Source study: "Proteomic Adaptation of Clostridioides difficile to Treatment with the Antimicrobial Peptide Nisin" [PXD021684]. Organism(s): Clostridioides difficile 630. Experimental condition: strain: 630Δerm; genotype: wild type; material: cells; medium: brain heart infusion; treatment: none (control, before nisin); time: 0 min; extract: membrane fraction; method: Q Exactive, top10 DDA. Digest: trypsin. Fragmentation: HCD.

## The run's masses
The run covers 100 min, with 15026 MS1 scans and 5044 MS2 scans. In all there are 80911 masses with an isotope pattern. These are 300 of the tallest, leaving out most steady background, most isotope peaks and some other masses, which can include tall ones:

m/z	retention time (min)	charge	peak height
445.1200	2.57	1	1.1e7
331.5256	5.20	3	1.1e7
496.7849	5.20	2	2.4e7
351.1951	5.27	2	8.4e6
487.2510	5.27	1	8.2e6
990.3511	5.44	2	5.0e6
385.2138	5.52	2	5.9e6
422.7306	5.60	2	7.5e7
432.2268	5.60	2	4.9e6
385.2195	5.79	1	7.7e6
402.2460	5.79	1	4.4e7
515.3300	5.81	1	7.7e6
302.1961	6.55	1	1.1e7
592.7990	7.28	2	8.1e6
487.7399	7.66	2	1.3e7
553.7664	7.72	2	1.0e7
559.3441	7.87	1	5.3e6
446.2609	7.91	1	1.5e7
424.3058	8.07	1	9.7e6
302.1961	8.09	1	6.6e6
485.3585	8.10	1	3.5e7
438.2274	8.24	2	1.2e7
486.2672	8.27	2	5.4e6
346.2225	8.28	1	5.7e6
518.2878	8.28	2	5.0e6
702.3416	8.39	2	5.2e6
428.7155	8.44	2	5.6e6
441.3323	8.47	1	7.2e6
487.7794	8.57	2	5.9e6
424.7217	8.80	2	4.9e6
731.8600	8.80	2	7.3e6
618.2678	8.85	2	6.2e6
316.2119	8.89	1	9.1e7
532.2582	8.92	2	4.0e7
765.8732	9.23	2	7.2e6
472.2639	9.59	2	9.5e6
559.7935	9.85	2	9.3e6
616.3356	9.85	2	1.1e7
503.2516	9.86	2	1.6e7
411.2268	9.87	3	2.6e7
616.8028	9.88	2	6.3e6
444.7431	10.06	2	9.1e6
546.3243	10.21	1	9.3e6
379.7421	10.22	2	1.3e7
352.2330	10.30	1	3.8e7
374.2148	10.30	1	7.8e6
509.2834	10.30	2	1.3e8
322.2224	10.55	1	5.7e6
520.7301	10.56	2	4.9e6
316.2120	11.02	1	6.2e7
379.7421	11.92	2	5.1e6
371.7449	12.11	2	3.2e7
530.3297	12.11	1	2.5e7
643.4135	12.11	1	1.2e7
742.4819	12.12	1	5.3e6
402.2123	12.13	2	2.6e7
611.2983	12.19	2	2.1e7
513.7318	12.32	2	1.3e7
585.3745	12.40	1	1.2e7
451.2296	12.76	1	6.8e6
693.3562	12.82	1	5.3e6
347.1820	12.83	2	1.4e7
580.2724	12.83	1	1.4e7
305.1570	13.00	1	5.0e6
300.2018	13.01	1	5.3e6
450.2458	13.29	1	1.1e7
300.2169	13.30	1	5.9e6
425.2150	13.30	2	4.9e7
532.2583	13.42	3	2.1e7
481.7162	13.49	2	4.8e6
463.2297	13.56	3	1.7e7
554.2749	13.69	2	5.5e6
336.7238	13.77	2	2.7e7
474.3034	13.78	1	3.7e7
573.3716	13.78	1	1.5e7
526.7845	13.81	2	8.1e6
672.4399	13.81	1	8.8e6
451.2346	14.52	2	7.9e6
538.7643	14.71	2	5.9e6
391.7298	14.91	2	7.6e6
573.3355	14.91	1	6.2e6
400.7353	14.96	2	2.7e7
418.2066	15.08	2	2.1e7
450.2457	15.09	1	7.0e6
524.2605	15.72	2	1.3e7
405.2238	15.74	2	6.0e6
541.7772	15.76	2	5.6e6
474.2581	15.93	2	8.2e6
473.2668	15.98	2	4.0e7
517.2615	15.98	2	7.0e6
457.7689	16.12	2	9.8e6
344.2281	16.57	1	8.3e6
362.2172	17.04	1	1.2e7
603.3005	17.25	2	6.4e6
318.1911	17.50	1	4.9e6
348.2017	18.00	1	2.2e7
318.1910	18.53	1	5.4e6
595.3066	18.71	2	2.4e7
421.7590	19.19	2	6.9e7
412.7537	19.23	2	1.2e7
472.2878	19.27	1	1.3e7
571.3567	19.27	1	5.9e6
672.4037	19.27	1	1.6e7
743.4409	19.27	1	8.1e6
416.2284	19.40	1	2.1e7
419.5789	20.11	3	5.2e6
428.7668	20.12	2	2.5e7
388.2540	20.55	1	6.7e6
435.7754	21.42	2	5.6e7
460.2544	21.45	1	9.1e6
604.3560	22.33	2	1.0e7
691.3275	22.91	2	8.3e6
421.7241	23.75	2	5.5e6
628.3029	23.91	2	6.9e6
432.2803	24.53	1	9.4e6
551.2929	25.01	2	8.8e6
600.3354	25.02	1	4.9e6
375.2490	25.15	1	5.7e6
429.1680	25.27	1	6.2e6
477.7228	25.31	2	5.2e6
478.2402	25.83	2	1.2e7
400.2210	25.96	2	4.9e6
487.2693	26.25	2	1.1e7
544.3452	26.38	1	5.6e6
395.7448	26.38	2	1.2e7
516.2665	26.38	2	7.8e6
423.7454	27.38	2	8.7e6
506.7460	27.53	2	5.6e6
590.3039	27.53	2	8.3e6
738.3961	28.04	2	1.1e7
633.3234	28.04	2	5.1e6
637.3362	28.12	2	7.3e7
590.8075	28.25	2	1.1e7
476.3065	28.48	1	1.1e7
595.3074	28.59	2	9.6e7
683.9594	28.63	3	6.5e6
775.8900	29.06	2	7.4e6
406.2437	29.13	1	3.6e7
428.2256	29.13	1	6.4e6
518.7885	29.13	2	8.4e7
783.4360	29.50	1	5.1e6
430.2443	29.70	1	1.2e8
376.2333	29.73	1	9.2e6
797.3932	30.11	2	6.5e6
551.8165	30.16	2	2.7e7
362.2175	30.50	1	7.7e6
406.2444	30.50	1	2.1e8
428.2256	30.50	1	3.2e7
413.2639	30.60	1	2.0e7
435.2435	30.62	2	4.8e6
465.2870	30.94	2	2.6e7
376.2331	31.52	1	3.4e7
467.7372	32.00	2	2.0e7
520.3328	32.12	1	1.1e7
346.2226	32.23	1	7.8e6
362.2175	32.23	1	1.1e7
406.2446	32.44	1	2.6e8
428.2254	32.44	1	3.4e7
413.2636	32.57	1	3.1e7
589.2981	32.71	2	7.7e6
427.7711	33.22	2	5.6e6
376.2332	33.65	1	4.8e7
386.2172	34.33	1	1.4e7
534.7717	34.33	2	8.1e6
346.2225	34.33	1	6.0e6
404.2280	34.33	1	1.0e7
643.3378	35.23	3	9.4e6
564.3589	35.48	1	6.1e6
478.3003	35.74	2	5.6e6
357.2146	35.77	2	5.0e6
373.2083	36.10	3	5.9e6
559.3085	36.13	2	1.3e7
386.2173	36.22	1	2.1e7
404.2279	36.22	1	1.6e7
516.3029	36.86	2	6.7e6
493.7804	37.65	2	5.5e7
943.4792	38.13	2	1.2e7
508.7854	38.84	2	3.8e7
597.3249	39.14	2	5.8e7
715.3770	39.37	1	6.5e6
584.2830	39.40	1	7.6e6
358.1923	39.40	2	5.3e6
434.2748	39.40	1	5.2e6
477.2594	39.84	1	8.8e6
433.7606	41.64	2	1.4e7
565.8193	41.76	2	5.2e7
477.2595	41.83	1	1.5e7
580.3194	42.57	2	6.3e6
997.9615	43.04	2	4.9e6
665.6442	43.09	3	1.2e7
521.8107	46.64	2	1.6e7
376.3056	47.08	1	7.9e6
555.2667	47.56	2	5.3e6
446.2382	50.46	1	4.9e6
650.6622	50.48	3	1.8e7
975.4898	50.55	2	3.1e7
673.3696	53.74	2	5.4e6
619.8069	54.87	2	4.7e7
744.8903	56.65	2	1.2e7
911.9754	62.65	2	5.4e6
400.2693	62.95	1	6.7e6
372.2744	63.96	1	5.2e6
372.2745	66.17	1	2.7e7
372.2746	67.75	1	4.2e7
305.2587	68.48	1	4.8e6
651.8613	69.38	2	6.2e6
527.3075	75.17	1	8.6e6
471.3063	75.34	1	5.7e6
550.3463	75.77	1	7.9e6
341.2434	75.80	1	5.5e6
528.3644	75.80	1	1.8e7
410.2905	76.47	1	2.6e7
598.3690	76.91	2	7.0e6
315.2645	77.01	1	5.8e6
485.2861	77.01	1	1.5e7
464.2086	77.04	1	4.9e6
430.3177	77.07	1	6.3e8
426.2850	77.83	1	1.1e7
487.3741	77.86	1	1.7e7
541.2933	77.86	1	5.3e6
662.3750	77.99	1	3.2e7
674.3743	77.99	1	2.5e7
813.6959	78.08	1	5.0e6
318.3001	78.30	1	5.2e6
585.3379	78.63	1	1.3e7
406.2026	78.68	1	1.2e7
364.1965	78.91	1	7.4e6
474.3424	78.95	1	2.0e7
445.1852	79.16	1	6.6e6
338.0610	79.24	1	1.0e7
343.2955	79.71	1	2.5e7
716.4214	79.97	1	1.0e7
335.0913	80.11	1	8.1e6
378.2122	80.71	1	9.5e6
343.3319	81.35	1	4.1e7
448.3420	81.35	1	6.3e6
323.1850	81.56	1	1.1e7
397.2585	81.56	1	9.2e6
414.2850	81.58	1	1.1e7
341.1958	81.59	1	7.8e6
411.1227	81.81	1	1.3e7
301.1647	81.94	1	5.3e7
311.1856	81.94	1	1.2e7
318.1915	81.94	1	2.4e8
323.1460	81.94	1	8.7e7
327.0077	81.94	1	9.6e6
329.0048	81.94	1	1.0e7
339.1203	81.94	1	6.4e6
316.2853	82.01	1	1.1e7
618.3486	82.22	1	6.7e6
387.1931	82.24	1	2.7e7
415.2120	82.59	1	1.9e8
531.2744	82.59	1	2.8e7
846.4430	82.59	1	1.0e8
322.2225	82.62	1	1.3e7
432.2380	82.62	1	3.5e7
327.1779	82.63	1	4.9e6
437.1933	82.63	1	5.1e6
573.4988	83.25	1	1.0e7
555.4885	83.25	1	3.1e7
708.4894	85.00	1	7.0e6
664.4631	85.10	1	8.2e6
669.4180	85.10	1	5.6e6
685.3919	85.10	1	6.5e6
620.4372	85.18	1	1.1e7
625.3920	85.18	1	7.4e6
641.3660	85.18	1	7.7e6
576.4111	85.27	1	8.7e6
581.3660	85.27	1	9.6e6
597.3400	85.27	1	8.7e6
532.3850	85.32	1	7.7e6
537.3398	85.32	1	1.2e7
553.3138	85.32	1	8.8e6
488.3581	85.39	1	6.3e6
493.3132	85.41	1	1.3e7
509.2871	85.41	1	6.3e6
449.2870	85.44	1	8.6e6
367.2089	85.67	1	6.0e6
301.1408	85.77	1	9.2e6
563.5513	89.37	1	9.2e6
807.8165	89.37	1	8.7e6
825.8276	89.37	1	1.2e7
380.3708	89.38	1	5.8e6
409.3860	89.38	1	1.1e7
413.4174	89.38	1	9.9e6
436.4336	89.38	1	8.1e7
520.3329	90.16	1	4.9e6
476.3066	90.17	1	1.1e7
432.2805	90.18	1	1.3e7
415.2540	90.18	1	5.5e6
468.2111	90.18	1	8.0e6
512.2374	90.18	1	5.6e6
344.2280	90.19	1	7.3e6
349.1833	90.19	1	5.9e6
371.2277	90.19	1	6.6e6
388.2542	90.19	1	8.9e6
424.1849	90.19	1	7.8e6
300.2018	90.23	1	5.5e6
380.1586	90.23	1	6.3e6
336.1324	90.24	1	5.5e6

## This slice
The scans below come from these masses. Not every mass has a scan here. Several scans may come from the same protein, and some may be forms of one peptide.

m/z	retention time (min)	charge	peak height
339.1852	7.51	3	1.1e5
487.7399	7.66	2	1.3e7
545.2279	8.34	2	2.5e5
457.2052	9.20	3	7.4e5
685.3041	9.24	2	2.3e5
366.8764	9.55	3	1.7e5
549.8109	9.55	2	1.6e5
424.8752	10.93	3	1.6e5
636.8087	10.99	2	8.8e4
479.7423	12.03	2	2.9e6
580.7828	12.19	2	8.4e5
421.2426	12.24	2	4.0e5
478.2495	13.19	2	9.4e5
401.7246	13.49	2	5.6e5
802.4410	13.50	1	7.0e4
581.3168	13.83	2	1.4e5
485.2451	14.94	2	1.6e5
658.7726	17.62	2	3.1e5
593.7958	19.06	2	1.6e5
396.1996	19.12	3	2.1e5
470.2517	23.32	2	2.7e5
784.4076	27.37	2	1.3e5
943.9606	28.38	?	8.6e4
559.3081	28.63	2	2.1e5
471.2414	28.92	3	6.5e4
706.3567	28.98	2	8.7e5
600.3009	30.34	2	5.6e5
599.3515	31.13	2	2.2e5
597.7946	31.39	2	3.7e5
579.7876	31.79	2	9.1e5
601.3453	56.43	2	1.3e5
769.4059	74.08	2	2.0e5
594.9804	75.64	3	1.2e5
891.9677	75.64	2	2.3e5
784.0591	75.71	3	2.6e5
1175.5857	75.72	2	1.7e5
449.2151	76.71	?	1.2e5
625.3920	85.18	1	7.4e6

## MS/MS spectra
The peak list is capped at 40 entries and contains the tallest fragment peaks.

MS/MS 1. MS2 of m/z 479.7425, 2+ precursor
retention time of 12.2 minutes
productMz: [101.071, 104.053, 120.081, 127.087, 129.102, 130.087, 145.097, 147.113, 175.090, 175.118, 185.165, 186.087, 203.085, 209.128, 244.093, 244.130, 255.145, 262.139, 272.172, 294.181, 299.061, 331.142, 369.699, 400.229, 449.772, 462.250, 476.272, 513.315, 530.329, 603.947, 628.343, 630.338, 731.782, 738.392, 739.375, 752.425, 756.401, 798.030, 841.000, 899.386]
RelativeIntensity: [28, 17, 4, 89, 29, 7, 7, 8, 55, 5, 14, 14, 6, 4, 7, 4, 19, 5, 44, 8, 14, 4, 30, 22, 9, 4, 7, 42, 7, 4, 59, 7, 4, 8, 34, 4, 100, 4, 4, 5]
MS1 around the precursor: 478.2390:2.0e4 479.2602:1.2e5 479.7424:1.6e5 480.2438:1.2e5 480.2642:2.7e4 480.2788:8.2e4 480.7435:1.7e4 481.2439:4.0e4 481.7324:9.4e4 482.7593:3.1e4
Peptide: AMQDIQPR (0.99)
Peaks accounted for: 101.071 immonium Q | 104.053 immonium M | 175.090 a(2) | 175.118 y(1) | 203.085 b(2) | 244.093 int(QD) | 255.145 y(2)-17 | 272.172 y(2) | 331.142 b(3) | 369.699 y(6)-18(2+) | 400.229 y(3) | 513.315 y(4) | 628.343 y(5) | 738.392 y(6)-18 | 739.375 y(6)-17 | 756.401 y(6)

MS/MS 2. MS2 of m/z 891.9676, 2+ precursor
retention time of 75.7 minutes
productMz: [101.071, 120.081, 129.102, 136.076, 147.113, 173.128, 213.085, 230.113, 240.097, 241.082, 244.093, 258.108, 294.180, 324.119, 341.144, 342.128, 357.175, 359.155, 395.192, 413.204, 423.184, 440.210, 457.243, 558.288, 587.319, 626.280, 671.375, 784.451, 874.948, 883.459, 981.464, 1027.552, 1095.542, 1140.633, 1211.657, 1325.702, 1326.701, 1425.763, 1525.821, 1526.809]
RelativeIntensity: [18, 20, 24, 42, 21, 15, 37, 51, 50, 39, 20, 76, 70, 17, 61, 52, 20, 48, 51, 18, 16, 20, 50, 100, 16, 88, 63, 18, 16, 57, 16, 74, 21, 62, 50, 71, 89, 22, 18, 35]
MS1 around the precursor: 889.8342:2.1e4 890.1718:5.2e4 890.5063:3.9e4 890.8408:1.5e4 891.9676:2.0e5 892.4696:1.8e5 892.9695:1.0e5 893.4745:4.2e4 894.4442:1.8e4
Peptide: QETVNALDQIITYFK (0.99)
Peaks accounted for: 101.071 a(1) | 120.081 immonium F | 129.102 y(1)-18 | 136.076 immonium Y | 147.113 y(1) | 230.113 a(2) | 240.097 b(2)-18 | 241.082 b(2)-17 | 244.093 int(DQ) | 258.108 b(2) | 294.180 y(2) | 341.144 b(3)-18 | 342.128 b(3)-17 | 357.175 int(LDQ) | 359.155 b(3) | 440.210 b(4)-18 | 457.243 y(3) | 558.288 y(4) | 626.280 b(6)-17 | 671.375 y(5) | 784.451 y(6) | 883.459 parent-17(2+) | 981.464 b(9)-18 | 1027.552 y(8) | 1095.542 b(10)-17 | 1140.633 y(9) | 1211.657 y(10) | 1325.702 y(11) | 1326.701 b(12) | 1525.821 y(13)

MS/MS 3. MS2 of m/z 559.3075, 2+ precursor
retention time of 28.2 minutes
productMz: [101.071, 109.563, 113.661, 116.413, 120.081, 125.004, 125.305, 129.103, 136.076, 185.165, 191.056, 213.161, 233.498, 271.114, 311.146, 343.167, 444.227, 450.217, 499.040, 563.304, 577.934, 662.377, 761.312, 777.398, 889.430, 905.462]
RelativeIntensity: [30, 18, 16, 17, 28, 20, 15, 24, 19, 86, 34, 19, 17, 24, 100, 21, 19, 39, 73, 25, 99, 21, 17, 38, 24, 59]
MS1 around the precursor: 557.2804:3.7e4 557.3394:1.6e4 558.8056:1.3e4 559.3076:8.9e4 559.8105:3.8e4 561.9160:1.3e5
Peptide: VLQDVLTSDK (0.99)
Peaks accounted for: 101.071 immonium Q | 129.103 y(1)-18 | 185.165 a(2) | 213.161 b(2) | 444.227 y(8)-18(2+) | 450.217 y(4) | 563.304 y(5) | 662.377 y(6) | 777.398 y(7) | 905.462 y(8)

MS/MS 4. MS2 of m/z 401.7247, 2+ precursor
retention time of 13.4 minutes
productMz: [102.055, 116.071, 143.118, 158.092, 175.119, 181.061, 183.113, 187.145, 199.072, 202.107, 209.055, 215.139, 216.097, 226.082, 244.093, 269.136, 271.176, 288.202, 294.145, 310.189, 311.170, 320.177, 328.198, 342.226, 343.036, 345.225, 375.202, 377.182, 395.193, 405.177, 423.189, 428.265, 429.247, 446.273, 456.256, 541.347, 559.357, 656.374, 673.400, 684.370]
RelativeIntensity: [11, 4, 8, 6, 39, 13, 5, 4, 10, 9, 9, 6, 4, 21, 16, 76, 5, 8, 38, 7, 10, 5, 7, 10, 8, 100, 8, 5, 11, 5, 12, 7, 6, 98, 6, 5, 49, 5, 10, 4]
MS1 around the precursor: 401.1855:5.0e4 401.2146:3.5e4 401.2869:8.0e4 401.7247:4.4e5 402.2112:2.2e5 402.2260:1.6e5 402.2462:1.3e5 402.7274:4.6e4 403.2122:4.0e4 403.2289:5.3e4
Peptide: ENLTGIR (0.98)
Peaks accounted for: 102.055 a(1) | 158.092 y(1)-17 | 175.119 y(1) | 187.145 int(LT-28) | 215.139 int(LT) | 216.097 a(2) | 226.082 b(2)-18 | 244.093 b(2) | 271.176 y(2)-17 | 288.202 y(2) | 328.198 y(3)-17 | 345.225 y(3) | 428.265 y(4)-18 | 429.247 y(4)-17 | 446.273 y(4) | 541.347 y(5)-18 | 559.357 y(5) | 656.374 y(6)-17 | 673.400 y(6)

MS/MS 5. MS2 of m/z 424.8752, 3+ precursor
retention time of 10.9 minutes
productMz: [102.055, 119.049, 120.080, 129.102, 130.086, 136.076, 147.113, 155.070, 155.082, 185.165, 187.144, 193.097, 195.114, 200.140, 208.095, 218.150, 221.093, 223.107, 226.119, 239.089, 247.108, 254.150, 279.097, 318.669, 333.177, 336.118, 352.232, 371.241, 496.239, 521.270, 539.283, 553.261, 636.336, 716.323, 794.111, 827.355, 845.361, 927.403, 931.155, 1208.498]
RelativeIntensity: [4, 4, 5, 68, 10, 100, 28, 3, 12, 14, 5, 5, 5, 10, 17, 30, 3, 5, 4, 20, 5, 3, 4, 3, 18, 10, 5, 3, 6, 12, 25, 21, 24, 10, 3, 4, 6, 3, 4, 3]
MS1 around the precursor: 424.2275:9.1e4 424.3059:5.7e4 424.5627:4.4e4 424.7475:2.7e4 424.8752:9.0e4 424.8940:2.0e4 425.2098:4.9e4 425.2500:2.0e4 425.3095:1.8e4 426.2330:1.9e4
Peptide: EAVKEYGYDAK (0.99)
Peaks accounted for: 102.055 a(1) | 129.102 y(1)-18 | 130.086 y(1)-17 | 136.076 immonium Y | 147.113 y(1) | 193.097 int(YG-28) | 200.140 y(2)-18 | 218.150 y(2) | 221.093 int(YG) | 279.097 int(YD) | 333.177 y(3) | 336.118 int(GYD) | 496.239 y(4) | 539.283 b(5)-18 | 553.261 y(5) | 716.323 y(6) | 827.355 y(7)-18 | 845.361 y(7)

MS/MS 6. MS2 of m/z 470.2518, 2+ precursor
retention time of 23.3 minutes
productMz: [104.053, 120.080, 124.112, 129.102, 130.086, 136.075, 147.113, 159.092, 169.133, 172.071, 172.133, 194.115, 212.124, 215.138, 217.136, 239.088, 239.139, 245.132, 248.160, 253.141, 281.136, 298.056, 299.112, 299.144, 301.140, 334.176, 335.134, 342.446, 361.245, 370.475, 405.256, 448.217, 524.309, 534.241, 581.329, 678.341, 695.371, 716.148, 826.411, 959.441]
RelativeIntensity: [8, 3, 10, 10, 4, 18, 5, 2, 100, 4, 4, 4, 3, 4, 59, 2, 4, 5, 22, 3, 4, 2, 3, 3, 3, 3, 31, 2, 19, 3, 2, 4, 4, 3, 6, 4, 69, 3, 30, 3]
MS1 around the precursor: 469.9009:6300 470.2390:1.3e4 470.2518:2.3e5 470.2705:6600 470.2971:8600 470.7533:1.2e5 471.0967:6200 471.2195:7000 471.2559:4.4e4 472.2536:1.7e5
Peptide: LMNGYLTK (0.99)
Peaks accounted for: 104.053 immonium M | 129.102 y(1)-18 | 130.086 y(1)-17 | 136.075 immonium Y | 147.113 y(1) | 172.071 int(NG) | 215.138 int(LT) | 217.136 a(2) | 245.132 b(2) | 248.160 y(2) | 334.176 int(GYL) | 335.134 int(NGY) | 361.245 y(3) | 448.217 int(NGYL) | 524.309 y(4) | 581.329 y(5) | 678.341 y(6)-17 | 695.371 y(6) | 826.411 y(7)

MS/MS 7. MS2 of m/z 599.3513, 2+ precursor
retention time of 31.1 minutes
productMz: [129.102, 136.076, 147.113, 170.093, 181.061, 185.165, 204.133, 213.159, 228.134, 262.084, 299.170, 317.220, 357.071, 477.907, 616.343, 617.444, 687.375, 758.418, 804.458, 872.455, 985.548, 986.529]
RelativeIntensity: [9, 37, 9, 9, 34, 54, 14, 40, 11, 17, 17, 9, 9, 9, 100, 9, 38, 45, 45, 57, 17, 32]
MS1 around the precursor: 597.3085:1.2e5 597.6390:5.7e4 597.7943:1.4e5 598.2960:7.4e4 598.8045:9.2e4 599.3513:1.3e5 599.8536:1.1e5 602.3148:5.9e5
Peptide: LVINAAPSISGR (0.90)
Peaks accounted for: 185.165 a(2) | 213.159 b(2) | 228.134 int(IN) | 299.170 int(INA) | 616.343 y(6) | 687.375 y(7) | 758.418 y(8) | 872.455 y(9) | 985.548 y(10)

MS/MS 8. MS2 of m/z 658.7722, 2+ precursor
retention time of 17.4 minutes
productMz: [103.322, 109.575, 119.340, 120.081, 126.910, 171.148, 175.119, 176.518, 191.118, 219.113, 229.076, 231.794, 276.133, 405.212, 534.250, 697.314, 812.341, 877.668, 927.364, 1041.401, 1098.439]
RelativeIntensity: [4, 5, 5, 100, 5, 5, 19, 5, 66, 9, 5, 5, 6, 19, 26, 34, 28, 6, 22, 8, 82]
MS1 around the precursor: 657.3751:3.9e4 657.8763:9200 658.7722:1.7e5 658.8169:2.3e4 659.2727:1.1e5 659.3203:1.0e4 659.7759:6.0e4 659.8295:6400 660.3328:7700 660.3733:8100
Peptide: AFGNDDYETER (0.99)
Peaks accounted for: 120.081 immonium F | 175.119 y(1) | 191.118 a(2) | 219.113 b(2) | 276.133 b(3) | 405.212 y(3) | 534.250 y(4) | 697.314 y(5) | 812.341 y(6) | 927.364 y(7) | 1041.401 y(8) | 1098.439 y(9)

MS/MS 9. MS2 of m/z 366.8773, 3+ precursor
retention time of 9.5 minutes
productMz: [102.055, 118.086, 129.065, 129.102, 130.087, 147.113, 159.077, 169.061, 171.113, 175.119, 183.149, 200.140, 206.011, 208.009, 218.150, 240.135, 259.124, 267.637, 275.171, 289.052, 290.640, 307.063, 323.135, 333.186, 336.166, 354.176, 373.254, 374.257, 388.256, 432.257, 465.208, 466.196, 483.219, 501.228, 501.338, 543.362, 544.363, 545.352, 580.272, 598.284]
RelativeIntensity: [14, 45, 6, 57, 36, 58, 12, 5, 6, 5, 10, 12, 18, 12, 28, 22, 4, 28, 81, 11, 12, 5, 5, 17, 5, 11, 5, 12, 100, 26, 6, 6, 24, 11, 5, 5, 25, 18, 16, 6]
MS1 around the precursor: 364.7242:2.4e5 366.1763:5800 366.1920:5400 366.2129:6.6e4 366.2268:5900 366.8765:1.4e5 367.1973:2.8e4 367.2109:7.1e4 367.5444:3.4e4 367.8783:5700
Peptide: EKNEPIIGAK (0.99)
Peaks accounted for: 102.055 a(1) | 129.065 int(GA) | 129.102 y(1)-18 | 130.087 y(1)-17 | 147.113 y(1) | 171.113 int(IG) | 200.140 y(2)-18 | 218.150 y(2) | 240.135 b(2)-18 | 275.171 y(3) | 290.640 b(5)-18(2+) | 354.176 b(3)-18 | 388.256 y(4) | 483.219 b(4)-18 | 501.228 b(4) | 501.338 y(5) | 580.272 b(5)-18 | 598.284 b(5)

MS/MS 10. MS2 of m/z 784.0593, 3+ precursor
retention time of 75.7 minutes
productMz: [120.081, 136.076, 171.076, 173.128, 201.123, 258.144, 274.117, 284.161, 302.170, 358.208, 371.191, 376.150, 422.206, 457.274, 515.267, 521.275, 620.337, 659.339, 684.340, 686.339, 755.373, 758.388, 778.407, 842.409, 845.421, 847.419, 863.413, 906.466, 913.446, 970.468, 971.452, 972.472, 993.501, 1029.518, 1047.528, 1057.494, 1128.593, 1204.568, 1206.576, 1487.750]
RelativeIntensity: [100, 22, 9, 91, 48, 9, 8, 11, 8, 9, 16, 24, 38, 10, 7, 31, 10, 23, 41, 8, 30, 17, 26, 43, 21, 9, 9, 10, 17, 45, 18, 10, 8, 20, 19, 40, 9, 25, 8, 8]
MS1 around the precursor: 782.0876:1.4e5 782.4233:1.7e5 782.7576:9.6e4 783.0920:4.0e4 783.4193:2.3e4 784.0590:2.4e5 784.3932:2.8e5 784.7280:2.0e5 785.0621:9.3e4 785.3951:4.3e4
Peptide: SLTSPDYVLAVFSGASAYVM(ox)QK (0.99)
Peaks accounted for: 120.081 immonium F | 136.076 immonium Y | 173.128 a(2) | 201.123 b(2) | 258.144 y(2)-17 | 284.161 b(3)-18 | 302.170 b(3) | 358.208 y(3)-64 | 371.191 b(4)-18 | 376.150 int(PDY) | 422.206 y(3) | 457.274 y(4)-64 | 521.275 y(4) | 620.337 y(5)-64 | 659.339 int(PDYVLA) | 684.340 y(5) | 755.373 y(6) | 778.407 y(7)-64 | 842.409 y(7) | 863.413 b(8) | 906.466 y(9)-64 | 913.446 y(8) | 970.468 y(9) | 972.472 y(18)-18(2+) | 993.501 y(10)-64 | 1029.518 b(10)-18 | 1047.528 b(10) | 1057.494 y(10) | 1128.593 b(11)-18 | 1204.568 y(11) | 1487.750 y(14)

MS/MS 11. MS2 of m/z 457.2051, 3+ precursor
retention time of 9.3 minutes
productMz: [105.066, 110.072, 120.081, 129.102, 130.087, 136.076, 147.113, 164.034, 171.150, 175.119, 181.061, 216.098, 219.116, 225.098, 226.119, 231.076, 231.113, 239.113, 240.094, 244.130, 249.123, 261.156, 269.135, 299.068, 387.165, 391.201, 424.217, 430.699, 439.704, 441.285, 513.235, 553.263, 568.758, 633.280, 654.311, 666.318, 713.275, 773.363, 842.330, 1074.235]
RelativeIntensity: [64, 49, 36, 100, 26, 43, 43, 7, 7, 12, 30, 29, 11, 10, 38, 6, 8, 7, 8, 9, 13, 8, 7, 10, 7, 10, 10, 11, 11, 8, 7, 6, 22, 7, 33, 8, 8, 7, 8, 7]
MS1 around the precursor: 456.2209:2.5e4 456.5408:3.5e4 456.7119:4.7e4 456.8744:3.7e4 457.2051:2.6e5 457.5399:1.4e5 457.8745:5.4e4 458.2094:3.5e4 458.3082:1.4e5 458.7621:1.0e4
Peptide: SQEFSHTEYNK (0.99)
Peaks accounted for: 110.072 immonium H | 120.081 immonium F | 129.102 y(1)-18 | 130.087 y(1)-17 | 136.076 immonium Y | 147.113 y(1) | 216.098 b(2) | 225.098 int(SH) | 239.113 int(HT) | 244.130 y(2)-17 | 261.156 y(2) | 424.217 y(3) | 430.699 y(7)-18(2+) | 439.704 y(7)(2+) | 513.235 y(8)(2+) | 553.263 y(4) | 568.758 y(9)-18(2+) | 633.280 y(10)-17(2+) | 654.311 y(5) | 773.363 y(6)-18

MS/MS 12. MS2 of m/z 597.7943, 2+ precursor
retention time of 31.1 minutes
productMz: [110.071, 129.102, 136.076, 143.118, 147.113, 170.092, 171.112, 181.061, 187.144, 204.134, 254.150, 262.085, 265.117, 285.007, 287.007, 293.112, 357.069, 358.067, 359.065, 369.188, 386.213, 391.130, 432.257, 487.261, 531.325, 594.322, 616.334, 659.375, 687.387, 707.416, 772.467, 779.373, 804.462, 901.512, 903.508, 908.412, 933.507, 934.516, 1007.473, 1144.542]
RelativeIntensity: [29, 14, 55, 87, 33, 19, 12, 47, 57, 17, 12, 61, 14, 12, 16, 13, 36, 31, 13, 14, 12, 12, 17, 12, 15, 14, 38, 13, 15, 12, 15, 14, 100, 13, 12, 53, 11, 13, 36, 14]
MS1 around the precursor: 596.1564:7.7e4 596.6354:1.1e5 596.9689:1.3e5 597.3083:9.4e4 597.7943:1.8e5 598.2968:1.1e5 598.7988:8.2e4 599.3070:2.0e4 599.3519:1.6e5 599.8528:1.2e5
Peptide: NM(ox)EPLGNYLK (0.99)
Peaks accounted for: 129.102 y(1)-18 | 136.076 immonium Y | 147.113 y(1) | 262.085 b(2) | 391.130 b(3) | 594.322 y(5) | 707.416 y(6) | 804.462 y(7) | 933.507 y(8) | 934.516 y(8)+i
Likely also present: GITISTAHVEYETPNR, charge 3, m/z 596.64; its peaks: 171.112 b(2) | 386.213 y(3) | 487.261 y(4) | 779.373 y(6) | 908.412 y(7) | 1144.542 y(9)

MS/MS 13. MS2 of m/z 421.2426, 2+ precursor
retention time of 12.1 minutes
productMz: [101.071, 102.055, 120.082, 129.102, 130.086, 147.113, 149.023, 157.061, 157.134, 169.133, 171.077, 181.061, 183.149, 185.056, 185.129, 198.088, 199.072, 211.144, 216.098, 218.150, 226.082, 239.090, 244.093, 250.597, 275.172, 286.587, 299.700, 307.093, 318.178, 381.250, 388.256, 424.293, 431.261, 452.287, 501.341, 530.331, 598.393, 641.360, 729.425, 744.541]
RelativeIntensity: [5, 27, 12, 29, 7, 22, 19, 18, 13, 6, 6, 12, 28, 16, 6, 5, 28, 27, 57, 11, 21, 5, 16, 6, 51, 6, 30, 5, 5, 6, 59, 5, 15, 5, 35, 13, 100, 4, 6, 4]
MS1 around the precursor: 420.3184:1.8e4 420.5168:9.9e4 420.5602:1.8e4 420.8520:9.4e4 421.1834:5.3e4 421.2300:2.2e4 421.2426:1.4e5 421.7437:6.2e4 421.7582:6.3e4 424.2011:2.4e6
Relative to scan 9, this peptide measures about 257.14 Da lighter. Recurring here: that scan's y(1), y(2), y(3), y(4) and y(5). Shifted by that mass: that scan's b(4) to 244.093 (b(2) here).
Peptide: NEPIIGAK (0.99)
Peaks accounted for: 102.055 immonium E | 129.102 y(1)-18 | 130.086 y(1)-17 | 147.113 y(1) | 183.149 int(PI-28) | 211.144 int(PI) | 216.098 a(2) | 218.150 y(2) | 226.082 b(2)-18 | 244.093 b(2) | 275.172 y(3) | 299.700 y(6)(2+) | 381.250 int(PIIG) | 388.256 y(4) | 452.287 int(PIIGA) | 501.341 y(5) | 598.393 y(6)

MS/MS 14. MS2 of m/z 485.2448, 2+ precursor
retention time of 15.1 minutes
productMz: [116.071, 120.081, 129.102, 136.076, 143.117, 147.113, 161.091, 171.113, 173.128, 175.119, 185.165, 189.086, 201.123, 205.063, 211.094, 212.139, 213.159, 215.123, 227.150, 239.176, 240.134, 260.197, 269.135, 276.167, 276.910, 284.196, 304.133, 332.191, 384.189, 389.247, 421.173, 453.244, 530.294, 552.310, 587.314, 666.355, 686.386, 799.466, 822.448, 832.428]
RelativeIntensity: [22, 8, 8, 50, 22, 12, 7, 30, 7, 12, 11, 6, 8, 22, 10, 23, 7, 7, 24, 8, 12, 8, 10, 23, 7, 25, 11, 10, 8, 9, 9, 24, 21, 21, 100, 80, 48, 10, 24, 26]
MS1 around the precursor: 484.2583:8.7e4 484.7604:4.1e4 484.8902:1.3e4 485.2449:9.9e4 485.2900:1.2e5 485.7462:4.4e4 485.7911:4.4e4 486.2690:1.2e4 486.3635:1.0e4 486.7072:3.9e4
Peptide: M(ox)GVNYITR (0.99)
Peaks accounted for: 136.076 immonium Y | 175.119 y(1) | 205.063 b(2) | 240.134 b(3)-64 | 276.167 y(2) | 304.133 b(3) | 389.247 y(3) | 453.244 parent-64(2+) | 552.310 y(4) | 666.355 y(5) | 822.448 y(7)
Likely also present: VAIVGPTGAGK, charge 2, m/z 485.29; its peaks: 147.113 y(1) | 171.113 b(2) | 284.196 b(3) | 332.191 y(4) | 530.294 y(6) | 587.314 y(7) | 686.386 y(8) | 799.466 y(9)

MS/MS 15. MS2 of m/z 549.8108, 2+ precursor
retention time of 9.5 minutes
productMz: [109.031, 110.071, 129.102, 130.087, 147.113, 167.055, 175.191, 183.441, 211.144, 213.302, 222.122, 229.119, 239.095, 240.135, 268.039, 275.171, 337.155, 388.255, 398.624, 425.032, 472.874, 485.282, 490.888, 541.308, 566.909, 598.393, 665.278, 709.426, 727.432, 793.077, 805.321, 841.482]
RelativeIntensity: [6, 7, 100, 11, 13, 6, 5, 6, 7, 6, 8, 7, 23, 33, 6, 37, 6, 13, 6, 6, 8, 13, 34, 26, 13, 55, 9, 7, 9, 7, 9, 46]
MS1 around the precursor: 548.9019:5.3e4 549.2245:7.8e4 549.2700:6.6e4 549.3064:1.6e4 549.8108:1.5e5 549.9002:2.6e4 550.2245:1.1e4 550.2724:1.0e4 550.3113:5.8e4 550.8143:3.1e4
The same neutral mass as scan 9, at another charge and at about the same time. The peaks in common include that scan's y(1), y(3) and y(4).
Peptide: EKNEPIIGAK (0.99)
Peaks accounted for: 129.102 y(1)-18 | 130.087 y(1)-17 | 147.113 y(1) | 211.144 int(PI) | 240.135 b(2)-18 | 275.171 y(3) | 388.255 y(4) | 485.282 y(9)(2+) | 598.393 y(6) | 709.426 y(7)-18 | 727.432 y(7) | 841.482 y(8)

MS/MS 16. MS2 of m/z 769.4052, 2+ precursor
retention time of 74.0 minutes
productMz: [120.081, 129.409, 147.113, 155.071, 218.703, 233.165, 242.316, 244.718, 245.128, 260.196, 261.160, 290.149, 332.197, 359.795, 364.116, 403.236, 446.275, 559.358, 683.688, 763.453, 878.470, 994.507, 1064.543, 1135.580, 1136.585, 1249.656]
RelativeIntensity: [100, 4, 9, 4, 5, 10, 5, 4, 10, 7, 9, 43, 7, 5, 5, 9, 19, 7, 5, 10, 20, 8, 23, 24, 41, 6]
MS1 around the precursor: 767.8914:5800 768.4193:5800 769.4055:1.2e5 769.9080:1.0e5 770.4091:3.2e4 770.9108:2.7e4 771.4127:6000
Peptide: AAFLAADN(deam)GFLWIK (0.98)
Peaks accounted for: 120.081 immonium F | 147.113 y(1) | 233.165 int(FL-28) | 260.196 y(2) | 261.160 int(FL) | 290.149 b(3) | 332.197 int(AFL) | 403.236 b(4) | 446.275 y(3) | 559.358 y(4) | 763.453 y(6) | 878.470 y(7) | 1064.543 y(9) | 1135.580 y(10)

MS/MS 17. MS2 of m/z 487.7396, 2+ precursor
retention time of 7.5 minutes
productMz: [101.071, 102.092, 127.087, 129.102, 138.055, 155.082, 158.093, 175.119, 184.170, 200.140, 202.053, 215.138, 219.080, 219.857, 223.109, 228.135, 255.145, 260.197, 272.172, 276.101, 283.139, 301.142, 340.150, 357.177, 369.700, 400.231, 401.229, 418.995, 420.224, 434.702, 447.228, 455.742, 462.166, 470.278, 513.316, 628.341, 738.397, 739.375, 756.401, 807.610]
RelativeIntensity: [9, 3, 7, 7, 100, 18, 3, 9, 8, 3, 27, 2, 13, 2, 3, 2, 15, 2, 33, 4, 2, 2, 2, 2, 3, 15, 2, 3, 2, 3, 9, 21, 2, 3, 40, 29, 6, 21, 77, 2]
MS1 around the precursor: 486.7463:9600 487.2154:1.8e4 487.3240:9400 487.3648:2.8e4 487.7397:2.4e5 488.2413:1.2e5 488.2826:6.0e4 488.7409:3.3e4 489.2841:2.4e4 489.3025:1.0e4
Against scan 1, the neutral mass is about 15.99 Da heavier. The peaks in common include scan 1's y(1), y(2), y(3), y(4), y(5) and y(6). Shifted by that mass: that scan's b(2) to 219.080.
Peptide: AM(ox)QDIQPR (0.99)
Peaks accounted for: 101.071 immonium Q | 155.082 b(2)-64 | 158.093 y(1)-17 | 175.119 y(1) | 219.080 b(2) | 255.145 y(2)-17 | 272.172 y(2) | 276.101 int(M(ox)Q) | 283.139 b(3)-64 | 357.177 int(QDI) | 369.700 y(6)-18(2+) | 400.231 y(3) | 455.742 parent-64(2+) | 462.166 b(4) | 513.316 y(4) | 628.341 y(5) | 738.397 y(6)-18 | 739.375 y(6)-17 | 756.401 y(6)

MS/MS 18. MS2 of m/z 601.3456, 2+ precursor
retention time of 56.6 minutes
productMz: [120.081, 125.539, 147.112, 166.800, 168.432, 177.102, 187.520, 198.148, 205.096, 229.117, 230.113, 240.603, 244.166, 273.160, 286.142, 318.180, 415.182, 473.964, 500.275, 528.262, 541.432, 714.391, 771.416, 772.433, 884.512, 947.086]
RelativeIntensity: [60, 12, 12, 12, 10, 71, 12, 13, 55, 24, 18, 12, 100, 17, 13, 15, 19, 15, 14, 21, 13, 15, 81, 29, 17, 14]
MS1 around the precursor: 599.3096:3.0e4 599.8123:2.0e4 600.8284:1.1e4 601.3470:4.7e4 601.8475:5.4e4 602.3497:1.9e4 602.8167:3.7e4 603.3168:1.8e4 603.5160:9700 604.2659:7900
Peptide: GFILGEVEIPK (0.99)
Peaks accounted for: 120.081 immonium F | 147.112 y(1) | 177.102 a(2) | 205.096 b(2) | 229.117 int(EV) | 244.166 y(2) | 318.180 b(3) | 415.182 int(GEVE) | 714.391 y(6) | 771.416 y(7) | 884.512 y(8)

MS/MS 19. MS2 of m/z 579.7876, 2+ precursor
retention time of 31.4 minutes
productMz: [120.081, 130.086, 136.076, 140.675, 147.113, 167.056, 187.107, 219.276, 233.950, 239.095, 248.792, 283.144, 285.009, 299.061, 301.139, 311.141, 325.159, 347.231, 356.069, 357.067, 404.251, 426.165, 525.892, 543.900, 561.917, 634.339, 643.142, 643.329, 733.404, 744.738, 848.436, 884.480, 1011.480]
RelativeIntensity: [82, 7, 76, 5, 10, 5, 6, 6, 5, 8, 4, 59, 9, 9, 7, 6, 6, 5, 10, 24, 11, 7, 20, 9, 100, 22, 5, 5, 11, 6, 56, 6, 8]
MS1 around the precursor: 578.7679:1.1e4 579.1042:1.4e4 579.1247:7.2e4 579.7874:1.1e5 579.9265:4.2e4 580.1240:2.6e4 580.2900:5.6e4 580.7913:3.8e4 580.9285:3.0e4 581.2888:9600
Peptide: FYDVTEGSIK (0.99)
Peaks accounted for: 120.081 immonium F | 130.086 y(1)-17 | 136.076 immonium Y | 147.113 y(1) | 283.144 a(2) | 311.141 b(2) | 347.231 y(3) | 404.251 y(4) | 426.165 b(3) | 634.339 y(6) | 733.404 y(7) | 848.436 y(8) | 1011.480 y(9)

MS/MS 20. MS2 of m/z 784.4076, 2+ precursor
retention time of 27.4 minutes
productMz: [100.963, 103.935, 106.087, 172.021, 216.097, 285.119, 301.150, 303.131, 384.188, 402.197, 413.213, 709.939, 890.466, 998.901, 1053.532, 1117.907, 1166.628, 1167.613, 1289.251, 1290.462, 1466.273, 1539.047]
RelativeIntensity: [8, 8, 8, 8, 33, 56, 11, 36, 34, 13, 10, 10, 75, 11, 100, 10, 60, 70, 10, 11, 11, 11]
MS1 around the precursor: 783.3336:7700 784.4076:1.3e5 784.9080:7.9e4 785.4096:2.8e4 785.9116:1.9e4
Peptide: TNSVIYGGSNTVISR (0.90)
Peaks accounted for: 216.097 b(2) | 285.119 b(3)-18 | 301.150 int(NSV) | 303.131 b(3) | 384.188 b(4)-18 | 402.197 b(4) | 890.466 y(9) | 1053.532 y(10) | 1166.628 y(11)

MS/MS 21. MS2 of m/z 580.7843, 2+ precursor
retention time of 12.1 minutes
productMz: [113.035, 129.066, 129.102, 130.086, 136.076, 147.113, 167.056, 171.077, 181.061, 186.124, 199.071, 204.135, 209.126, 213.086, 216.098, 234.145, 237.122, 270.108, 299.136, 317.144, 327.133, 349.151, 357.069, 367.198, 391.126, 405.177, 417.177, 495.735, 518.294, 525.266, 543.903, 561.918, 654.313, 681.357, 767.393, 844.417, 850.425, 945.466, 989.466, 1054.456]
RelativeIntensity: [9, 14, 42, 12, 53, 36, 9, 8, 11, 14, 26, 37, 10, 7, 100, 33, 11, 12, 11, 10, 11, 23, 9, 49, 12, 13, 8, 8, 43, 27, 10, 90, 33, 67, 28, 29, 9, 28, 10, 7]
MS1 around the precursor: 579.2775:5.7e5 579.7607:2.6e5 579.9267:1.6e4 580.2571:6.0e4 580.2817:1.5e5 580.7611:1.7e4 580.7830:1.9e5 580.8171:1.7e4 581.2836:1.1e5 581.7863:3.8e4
Peptide: TNTYYANVSK (0.99)
Peaks accounted for: 129.102 y(1)-18 | 130.086 y(1)-17 | 136.076 immonium Y | 147.113 y(1) | 199.071 b(2)-17 | 216.098 b(2) | 234.145 y(2) | 299.136 b(3)-18 | 317.144 b(3) | 327.133 int(YY) | 349.151 int(YAN) | 518.294 y(5) | 681.357 y(6) | 844.417 y(7) | 945.466 y(8)

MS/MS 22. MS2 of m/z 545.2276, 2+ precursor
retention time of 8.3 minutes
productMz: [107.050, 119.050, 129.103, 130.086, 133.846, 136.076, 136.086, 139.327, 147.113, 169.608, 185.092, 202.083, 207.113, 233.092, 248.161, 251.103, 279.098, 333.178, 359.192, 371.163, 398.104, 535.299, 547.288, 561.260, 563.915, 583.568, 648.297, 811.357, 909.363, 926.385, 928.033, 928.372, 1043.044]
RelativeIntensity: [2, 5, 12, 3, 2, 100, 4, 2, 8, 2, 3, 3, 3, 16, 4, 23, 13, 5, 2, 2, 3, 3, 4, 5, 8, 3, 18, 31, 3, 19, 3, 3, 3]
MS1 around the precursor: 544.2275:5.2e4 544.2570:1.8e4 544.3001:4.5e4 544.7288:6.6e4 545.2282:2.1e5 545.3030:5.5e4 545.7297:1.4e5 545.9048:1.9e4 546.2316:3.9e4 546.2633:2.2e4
Peptide: YDYSNNGEK (0.99)
Peaks accounted for: 129.103 y(1)-18 | 130.086 y(1)-17 | 136.076 immonium Y | 147.113 y(1) | 202.083 int(SN) | 251.103 a(2) | 279.098 b(2) | 333.178 y(3) | 561.260 y(5) | 648.297 y(6) | 811.357 y(7) | 909.363 y(8)-17 | 926.385 y(8)

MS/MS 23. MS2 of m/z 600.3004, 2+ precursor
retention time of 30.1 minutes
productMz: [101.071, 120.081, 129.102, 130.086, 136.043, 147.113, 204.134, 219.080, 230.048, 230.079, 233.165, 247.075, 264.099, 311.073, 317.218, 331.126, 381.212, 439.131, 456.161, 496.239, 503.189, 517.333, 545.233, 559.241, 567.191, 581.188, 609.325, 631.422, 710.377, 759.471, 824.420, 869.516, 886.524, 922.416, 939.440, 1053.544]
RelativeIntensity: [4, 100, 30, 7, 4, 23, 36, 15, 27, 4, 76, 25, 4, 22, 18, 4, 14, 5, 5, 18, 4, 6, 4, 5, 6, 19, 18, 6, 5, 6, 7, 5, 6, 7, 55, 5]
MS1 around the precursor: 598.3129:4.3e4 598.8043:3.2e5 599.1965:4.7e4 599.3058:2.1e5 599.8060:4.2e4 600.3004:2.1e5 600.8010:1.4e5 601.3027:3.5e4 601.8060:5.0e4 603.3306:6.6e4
Peptide: FIDNTIDYAK (0.99)
Peaks accounted for: 120.081 immonium F | 129.102 y(1)-18 | 130.086 y(1)-17 | 147.113 y(1) | 230.079 int(DN) | 233.165 a(2) | 331.126 int(DNT) | 381.212 y(3) | 496.239 y(4) | 609.325 y(5) | 710.377 y(6) | 824.420 y(7) | 922.416 y(8)-17 | 939.440 y(8)

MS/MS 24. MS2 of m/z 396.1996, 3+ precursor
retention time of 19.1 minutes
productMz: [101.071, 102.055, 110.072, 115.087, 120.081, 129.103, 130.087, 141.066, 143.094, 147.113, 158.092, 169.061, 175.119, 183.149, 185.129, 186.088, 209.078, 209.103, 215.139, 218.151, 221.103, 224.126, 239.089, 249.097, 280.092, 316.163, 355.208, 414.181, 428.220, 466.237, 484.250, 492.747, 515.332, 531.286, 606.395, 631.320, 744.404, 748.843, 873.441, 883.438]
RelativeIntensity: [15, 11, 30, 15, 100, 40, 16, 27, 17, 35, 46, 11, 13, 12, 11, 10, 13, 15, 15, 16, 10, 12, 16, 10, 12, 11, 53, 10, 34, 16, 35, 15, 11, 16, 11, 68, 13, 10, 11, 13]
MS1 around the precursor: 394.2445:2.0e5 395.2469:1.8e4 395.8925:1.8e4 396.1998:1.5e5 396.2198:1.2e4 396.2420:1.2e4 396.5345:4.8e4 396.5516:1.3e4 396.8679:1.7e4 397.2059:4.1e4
Peptide: NAQELFEHAK (0.99)
Peaks accounted for: 101.071 immonium Q | 102.055 immonium E | 110.072 immonium H | 120.081 immonium F | 129.103 y(1)-18 | 130.087 y(1)-17 | 147.113 y(1) | 158.092 a(2) | 169.061 b(2)-17 | 186.088 b(2) | 209.103 int(HA) | 218.151 y(2) | 316.163 y(5)(2+) | 355.208 y(3) | 428.220 y(7)-18(2+) | 466.237 y(4)-18 | 484.250 y(4) | 492.747 y(8)-17(2+) | 631.320 y(5) | 744.404 y(6) | 873.441 y(7)

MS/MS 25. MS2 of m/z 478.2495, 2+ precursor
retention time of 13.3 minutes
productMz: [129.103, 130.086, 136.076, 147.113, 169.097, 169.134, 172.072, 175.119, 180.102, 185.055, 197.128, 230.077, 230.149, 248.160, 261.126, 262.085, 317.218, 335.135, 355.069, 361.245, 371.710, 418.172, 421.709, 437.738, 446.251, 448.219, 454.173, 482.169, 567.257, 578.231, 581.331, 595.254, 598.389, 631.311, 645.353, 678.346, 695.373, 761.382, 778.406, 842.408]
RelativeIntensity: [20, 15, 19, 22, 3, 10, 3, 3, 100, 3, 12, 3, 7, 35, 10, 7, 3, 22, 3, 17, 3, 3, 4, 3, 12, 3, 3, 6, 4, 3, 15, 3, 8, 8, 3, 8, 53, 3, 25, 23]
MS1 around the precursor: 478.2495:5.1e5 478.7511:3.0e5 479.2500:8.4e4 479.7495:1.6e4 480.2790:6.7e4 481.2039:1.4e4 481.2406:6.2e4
Against scan 6, this peptide measures about 16.00 Da heavier. Recurring here: scan 6's y(1), y(2), y(3), y(5) and y(6). Shifted by that mass: scan 6's b(2) to 261.126, y(7) to 842.408.
Peptide: LM(ox)NGYLTK (0.99)
Peaks accounted for: 129.103 y(1)-18 | 130.086 y(1)-17 | 136.076 immonium Y | 147.113 y(1) | 172.072 int(NG) | 197.128 b(2)-64 | 230.149 y(2)-18 | 248.160 y(2) | 261.126 b(2) | 262.085 int(M(ox)N) | 335.135 int(NGY) | 361.245 y(3) | 421.709 y(7)(2+) | 446.251 parent-64(2+) | 448.219 int(NGYL) | 482.169 int(M(ox)NGY) | 567.257 a(5) | 578.231 b(5)-17 | 581.331 y(5) | 595.254 b(5) | 678.346 y(6)-17 | 695.373 y(6) | 778.406 y(7)-64 | 842.408 y(7)

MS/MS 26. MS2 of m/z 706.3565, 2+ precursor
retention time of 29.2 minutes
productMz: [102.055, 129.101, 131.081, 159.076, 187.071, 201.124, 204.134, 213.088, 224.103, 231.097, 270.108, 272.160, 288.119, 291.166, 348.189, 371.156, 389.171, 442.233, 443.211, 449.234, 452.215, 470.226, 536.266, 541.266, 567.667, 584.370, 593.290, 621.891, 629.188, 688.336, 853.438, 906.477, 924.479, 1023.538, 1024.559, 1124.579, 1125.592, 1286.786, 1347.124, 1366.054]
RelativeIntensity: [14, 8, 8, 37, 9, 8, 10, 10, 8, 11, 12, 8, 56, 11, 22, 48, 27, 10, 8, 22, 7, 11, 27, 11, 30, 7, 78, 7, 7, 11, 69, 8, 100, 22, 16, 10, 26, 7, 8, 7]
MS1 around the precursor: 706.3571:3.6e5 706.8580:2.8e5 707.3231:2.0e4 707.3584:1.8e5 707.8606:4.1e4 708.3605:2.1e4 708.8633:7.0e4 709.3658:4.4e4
Peptide: TGETVAFIGSTGSGK (0.99)
Peaks accounted for: 102.055 immonium E | 129.101 y(1)-18 | 131.081 a(2) | 159.076 b(2) | 187.071 int(GE) | 201.124 int(TV) | 204.134 y(2) | 213.088 int(ET-18) | 231.097 int(ET) | 270.108 b(3)-18 | 272.160 int(TVA) | 288.119 b(3) | 291.166 y(3) | 348.189 y(4) | 371.156 b(4)-18 | 389.171 b(4) | 449.234 y(5) | 470.226 b(5)-18 | 536.266 y(6) | 541.266 b(6)-18 | 593.290 y(7) | 688.336 b(7)-18 | 853.438 y(9) | 906.477 y(10)-18 | 924.479 y(10) | 1023.538 y(11)

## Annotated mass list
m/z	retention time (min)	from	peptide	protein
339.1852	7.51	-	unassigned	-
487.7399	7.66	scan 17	AM(ox)QDIQPR	oxaA1
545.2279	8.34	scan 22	YDYSNNGEK	Polysaccharide deacetylase (Q18C42)
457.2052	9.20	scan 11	SQEFSHTEYNK	ABC-type transport system, multidrug-family ATP-binding/permease protein (Q183Q4)
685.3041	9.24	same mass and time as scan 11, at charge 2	SQEFSHTEYNK	ABC-type transport system, multidrug-family ATP-binding/permease protein (Q183Q4)
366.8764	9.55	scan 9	EKNEPIIGAK	Polysaccharide deacetylase (Q18C42)
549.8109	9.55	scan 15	EKNEPIIGAK	Polysaccharide deacetylase (Q18C42)
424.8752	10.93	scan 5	EAVKEYGYDAK	Polysaccharide deacetylase (Q18C42)
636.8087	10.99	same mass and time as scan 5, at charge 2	EAVKEYGYDAK	Polysaccharide deacetylase (Q18C42)
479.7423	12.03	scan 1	AMQDIQPR	oxaA1
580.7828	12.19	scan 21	TNTYYANVSK	ABC-type transport system, multidrug-family ATP-binding/permease protein (Q183Q4)
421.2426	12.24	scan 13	NEPIIGAK	Polysaccharide deacetylase (Q18C42)
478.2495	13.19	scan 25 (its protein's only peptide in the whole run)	LM(ox)NGYLTK	Transporter (Q184K8) (rests on one peptide)
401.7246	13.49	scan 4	ENLTGIR	ABC-type transport system, multidrug-family ATP-binding/permease protein (Q183Q4)
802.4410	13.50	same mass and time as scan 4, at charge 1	ENLTGIR	ABC-type transport system, multidrug-family ATP-binding/permease protein (Q183Q4)
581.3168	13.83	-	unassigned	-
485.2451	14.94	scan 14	M(ox)GVNYITR	bcsA
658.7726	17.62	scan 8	AFGNDDYETER	ABC-type transport system, multidrug-family ATP-binding/permease protein (Q183Q4)
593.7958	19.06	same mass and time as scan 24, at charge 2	NAQELFEHAK	Polysaccharide deacetylase (Q18C42)
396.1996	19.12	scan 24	NAQELFEHAK	Polysaccharide deacetylase (Q18C42)
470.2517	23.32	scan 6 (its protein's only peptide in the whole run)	LMNGYLTK	Transporter (Q184K8) (rests on one peptide)
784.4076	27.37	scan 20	TNSVIYGGSNTVISR	bcsA
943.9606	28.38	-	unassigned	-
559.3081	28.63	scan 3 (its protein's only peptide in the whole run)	VLQDVLTSDK	Lipoprotein (Q186K7) (rests on one peptide)
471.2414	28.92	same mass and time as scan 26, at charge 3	TGETVAFIGSTGSGK	ABC-type transport system, multidrug-family ATP-binding/permease protein (Q183Q4)
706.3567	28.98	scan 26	TGETVAFIGSTGSGK	ABC-type transport system, multidrug-family ATP-binding/permease protein (Q183Q4)
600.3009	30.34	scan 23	FIDNTIDYAK	Thiamine diphosphokinase (Q18B79)
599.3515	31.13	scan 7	LVINAAPSISGR	Thiamine diphosphokinase (Q18B79)
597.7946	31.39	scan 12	NM(ox)EPLGNYLK	Polysaccharide deacetylase (Q18C42)
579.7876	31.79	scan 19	FYDVTEGSIK	ABC-type transport system, multidrug-family ATP-binding/permease protein (Q183Q4)
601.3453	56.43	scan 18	GFILGEVEIPK	Thiamine diphosphokinase (Q18B79)
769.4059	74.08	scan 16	AAFLAADN(deam)GFLWIK	oxaA1
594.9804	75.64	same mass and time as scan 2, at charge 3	QETVNALDQIITYFK	Polysaccharide deacetylase (Q18C42)
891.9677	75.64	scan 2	QETVNALDQIITYFK	Polysaccharide deacetylase (Q18C42)
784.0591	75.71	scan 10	SLTSPDYVLAVFSGASAYVM(ox)QK	oxaA1
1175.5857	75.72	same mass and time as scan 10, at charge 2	SLTSPDYVLAVFSGASAYVM(ox)QK	oxaA1
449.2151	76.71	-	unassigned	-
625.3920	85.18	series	likely an ethoxylated polymer, in a series 44.026 Da apart in neutral mass	-

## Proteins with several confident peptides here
- Scans 1, 10, 16 and 17: 3 peptides of Sporulation membrane protein SpoIIIJ (oxaA1, Q181T0). These scans cover residues 50-57 and 121-156 of its 235 residues.
- Scans 2, 5, 9, 12, 13, 15, 22 and 24: 7 peptides of Polysaccharide deacetylase (CD630_15220, Q18C42). These scans cover residues 56-65, 67-77, 86-94, 209-218, 240-249 and 269-283 of its 293 residues.
- Scans 4, 8, 11, 19, 21 and 26: 6 peptides of ABC-type transport system, multidrug-family ATP-binding/permease protein (CD630_28180, Q183Q4). These scans cover residues 96-106, 197-203, 207-217, 221-230, 358-372 and 382-391 of its 575 residues.
- Scans 7, 18 and 23: 3 peptides of Thiamine diphosphokinase (CD630_12150, Q18B79). These scans cover residues 48-59, 136-145 and 149-159 of its 373 residues.
- Scans 14 and 20: 2 peptides of Cellulose synthase catalytic subunit (UDP-forming) (bcsA, Q182N2). These scans cover residues 133-140 and 245-259 of its 768 residues.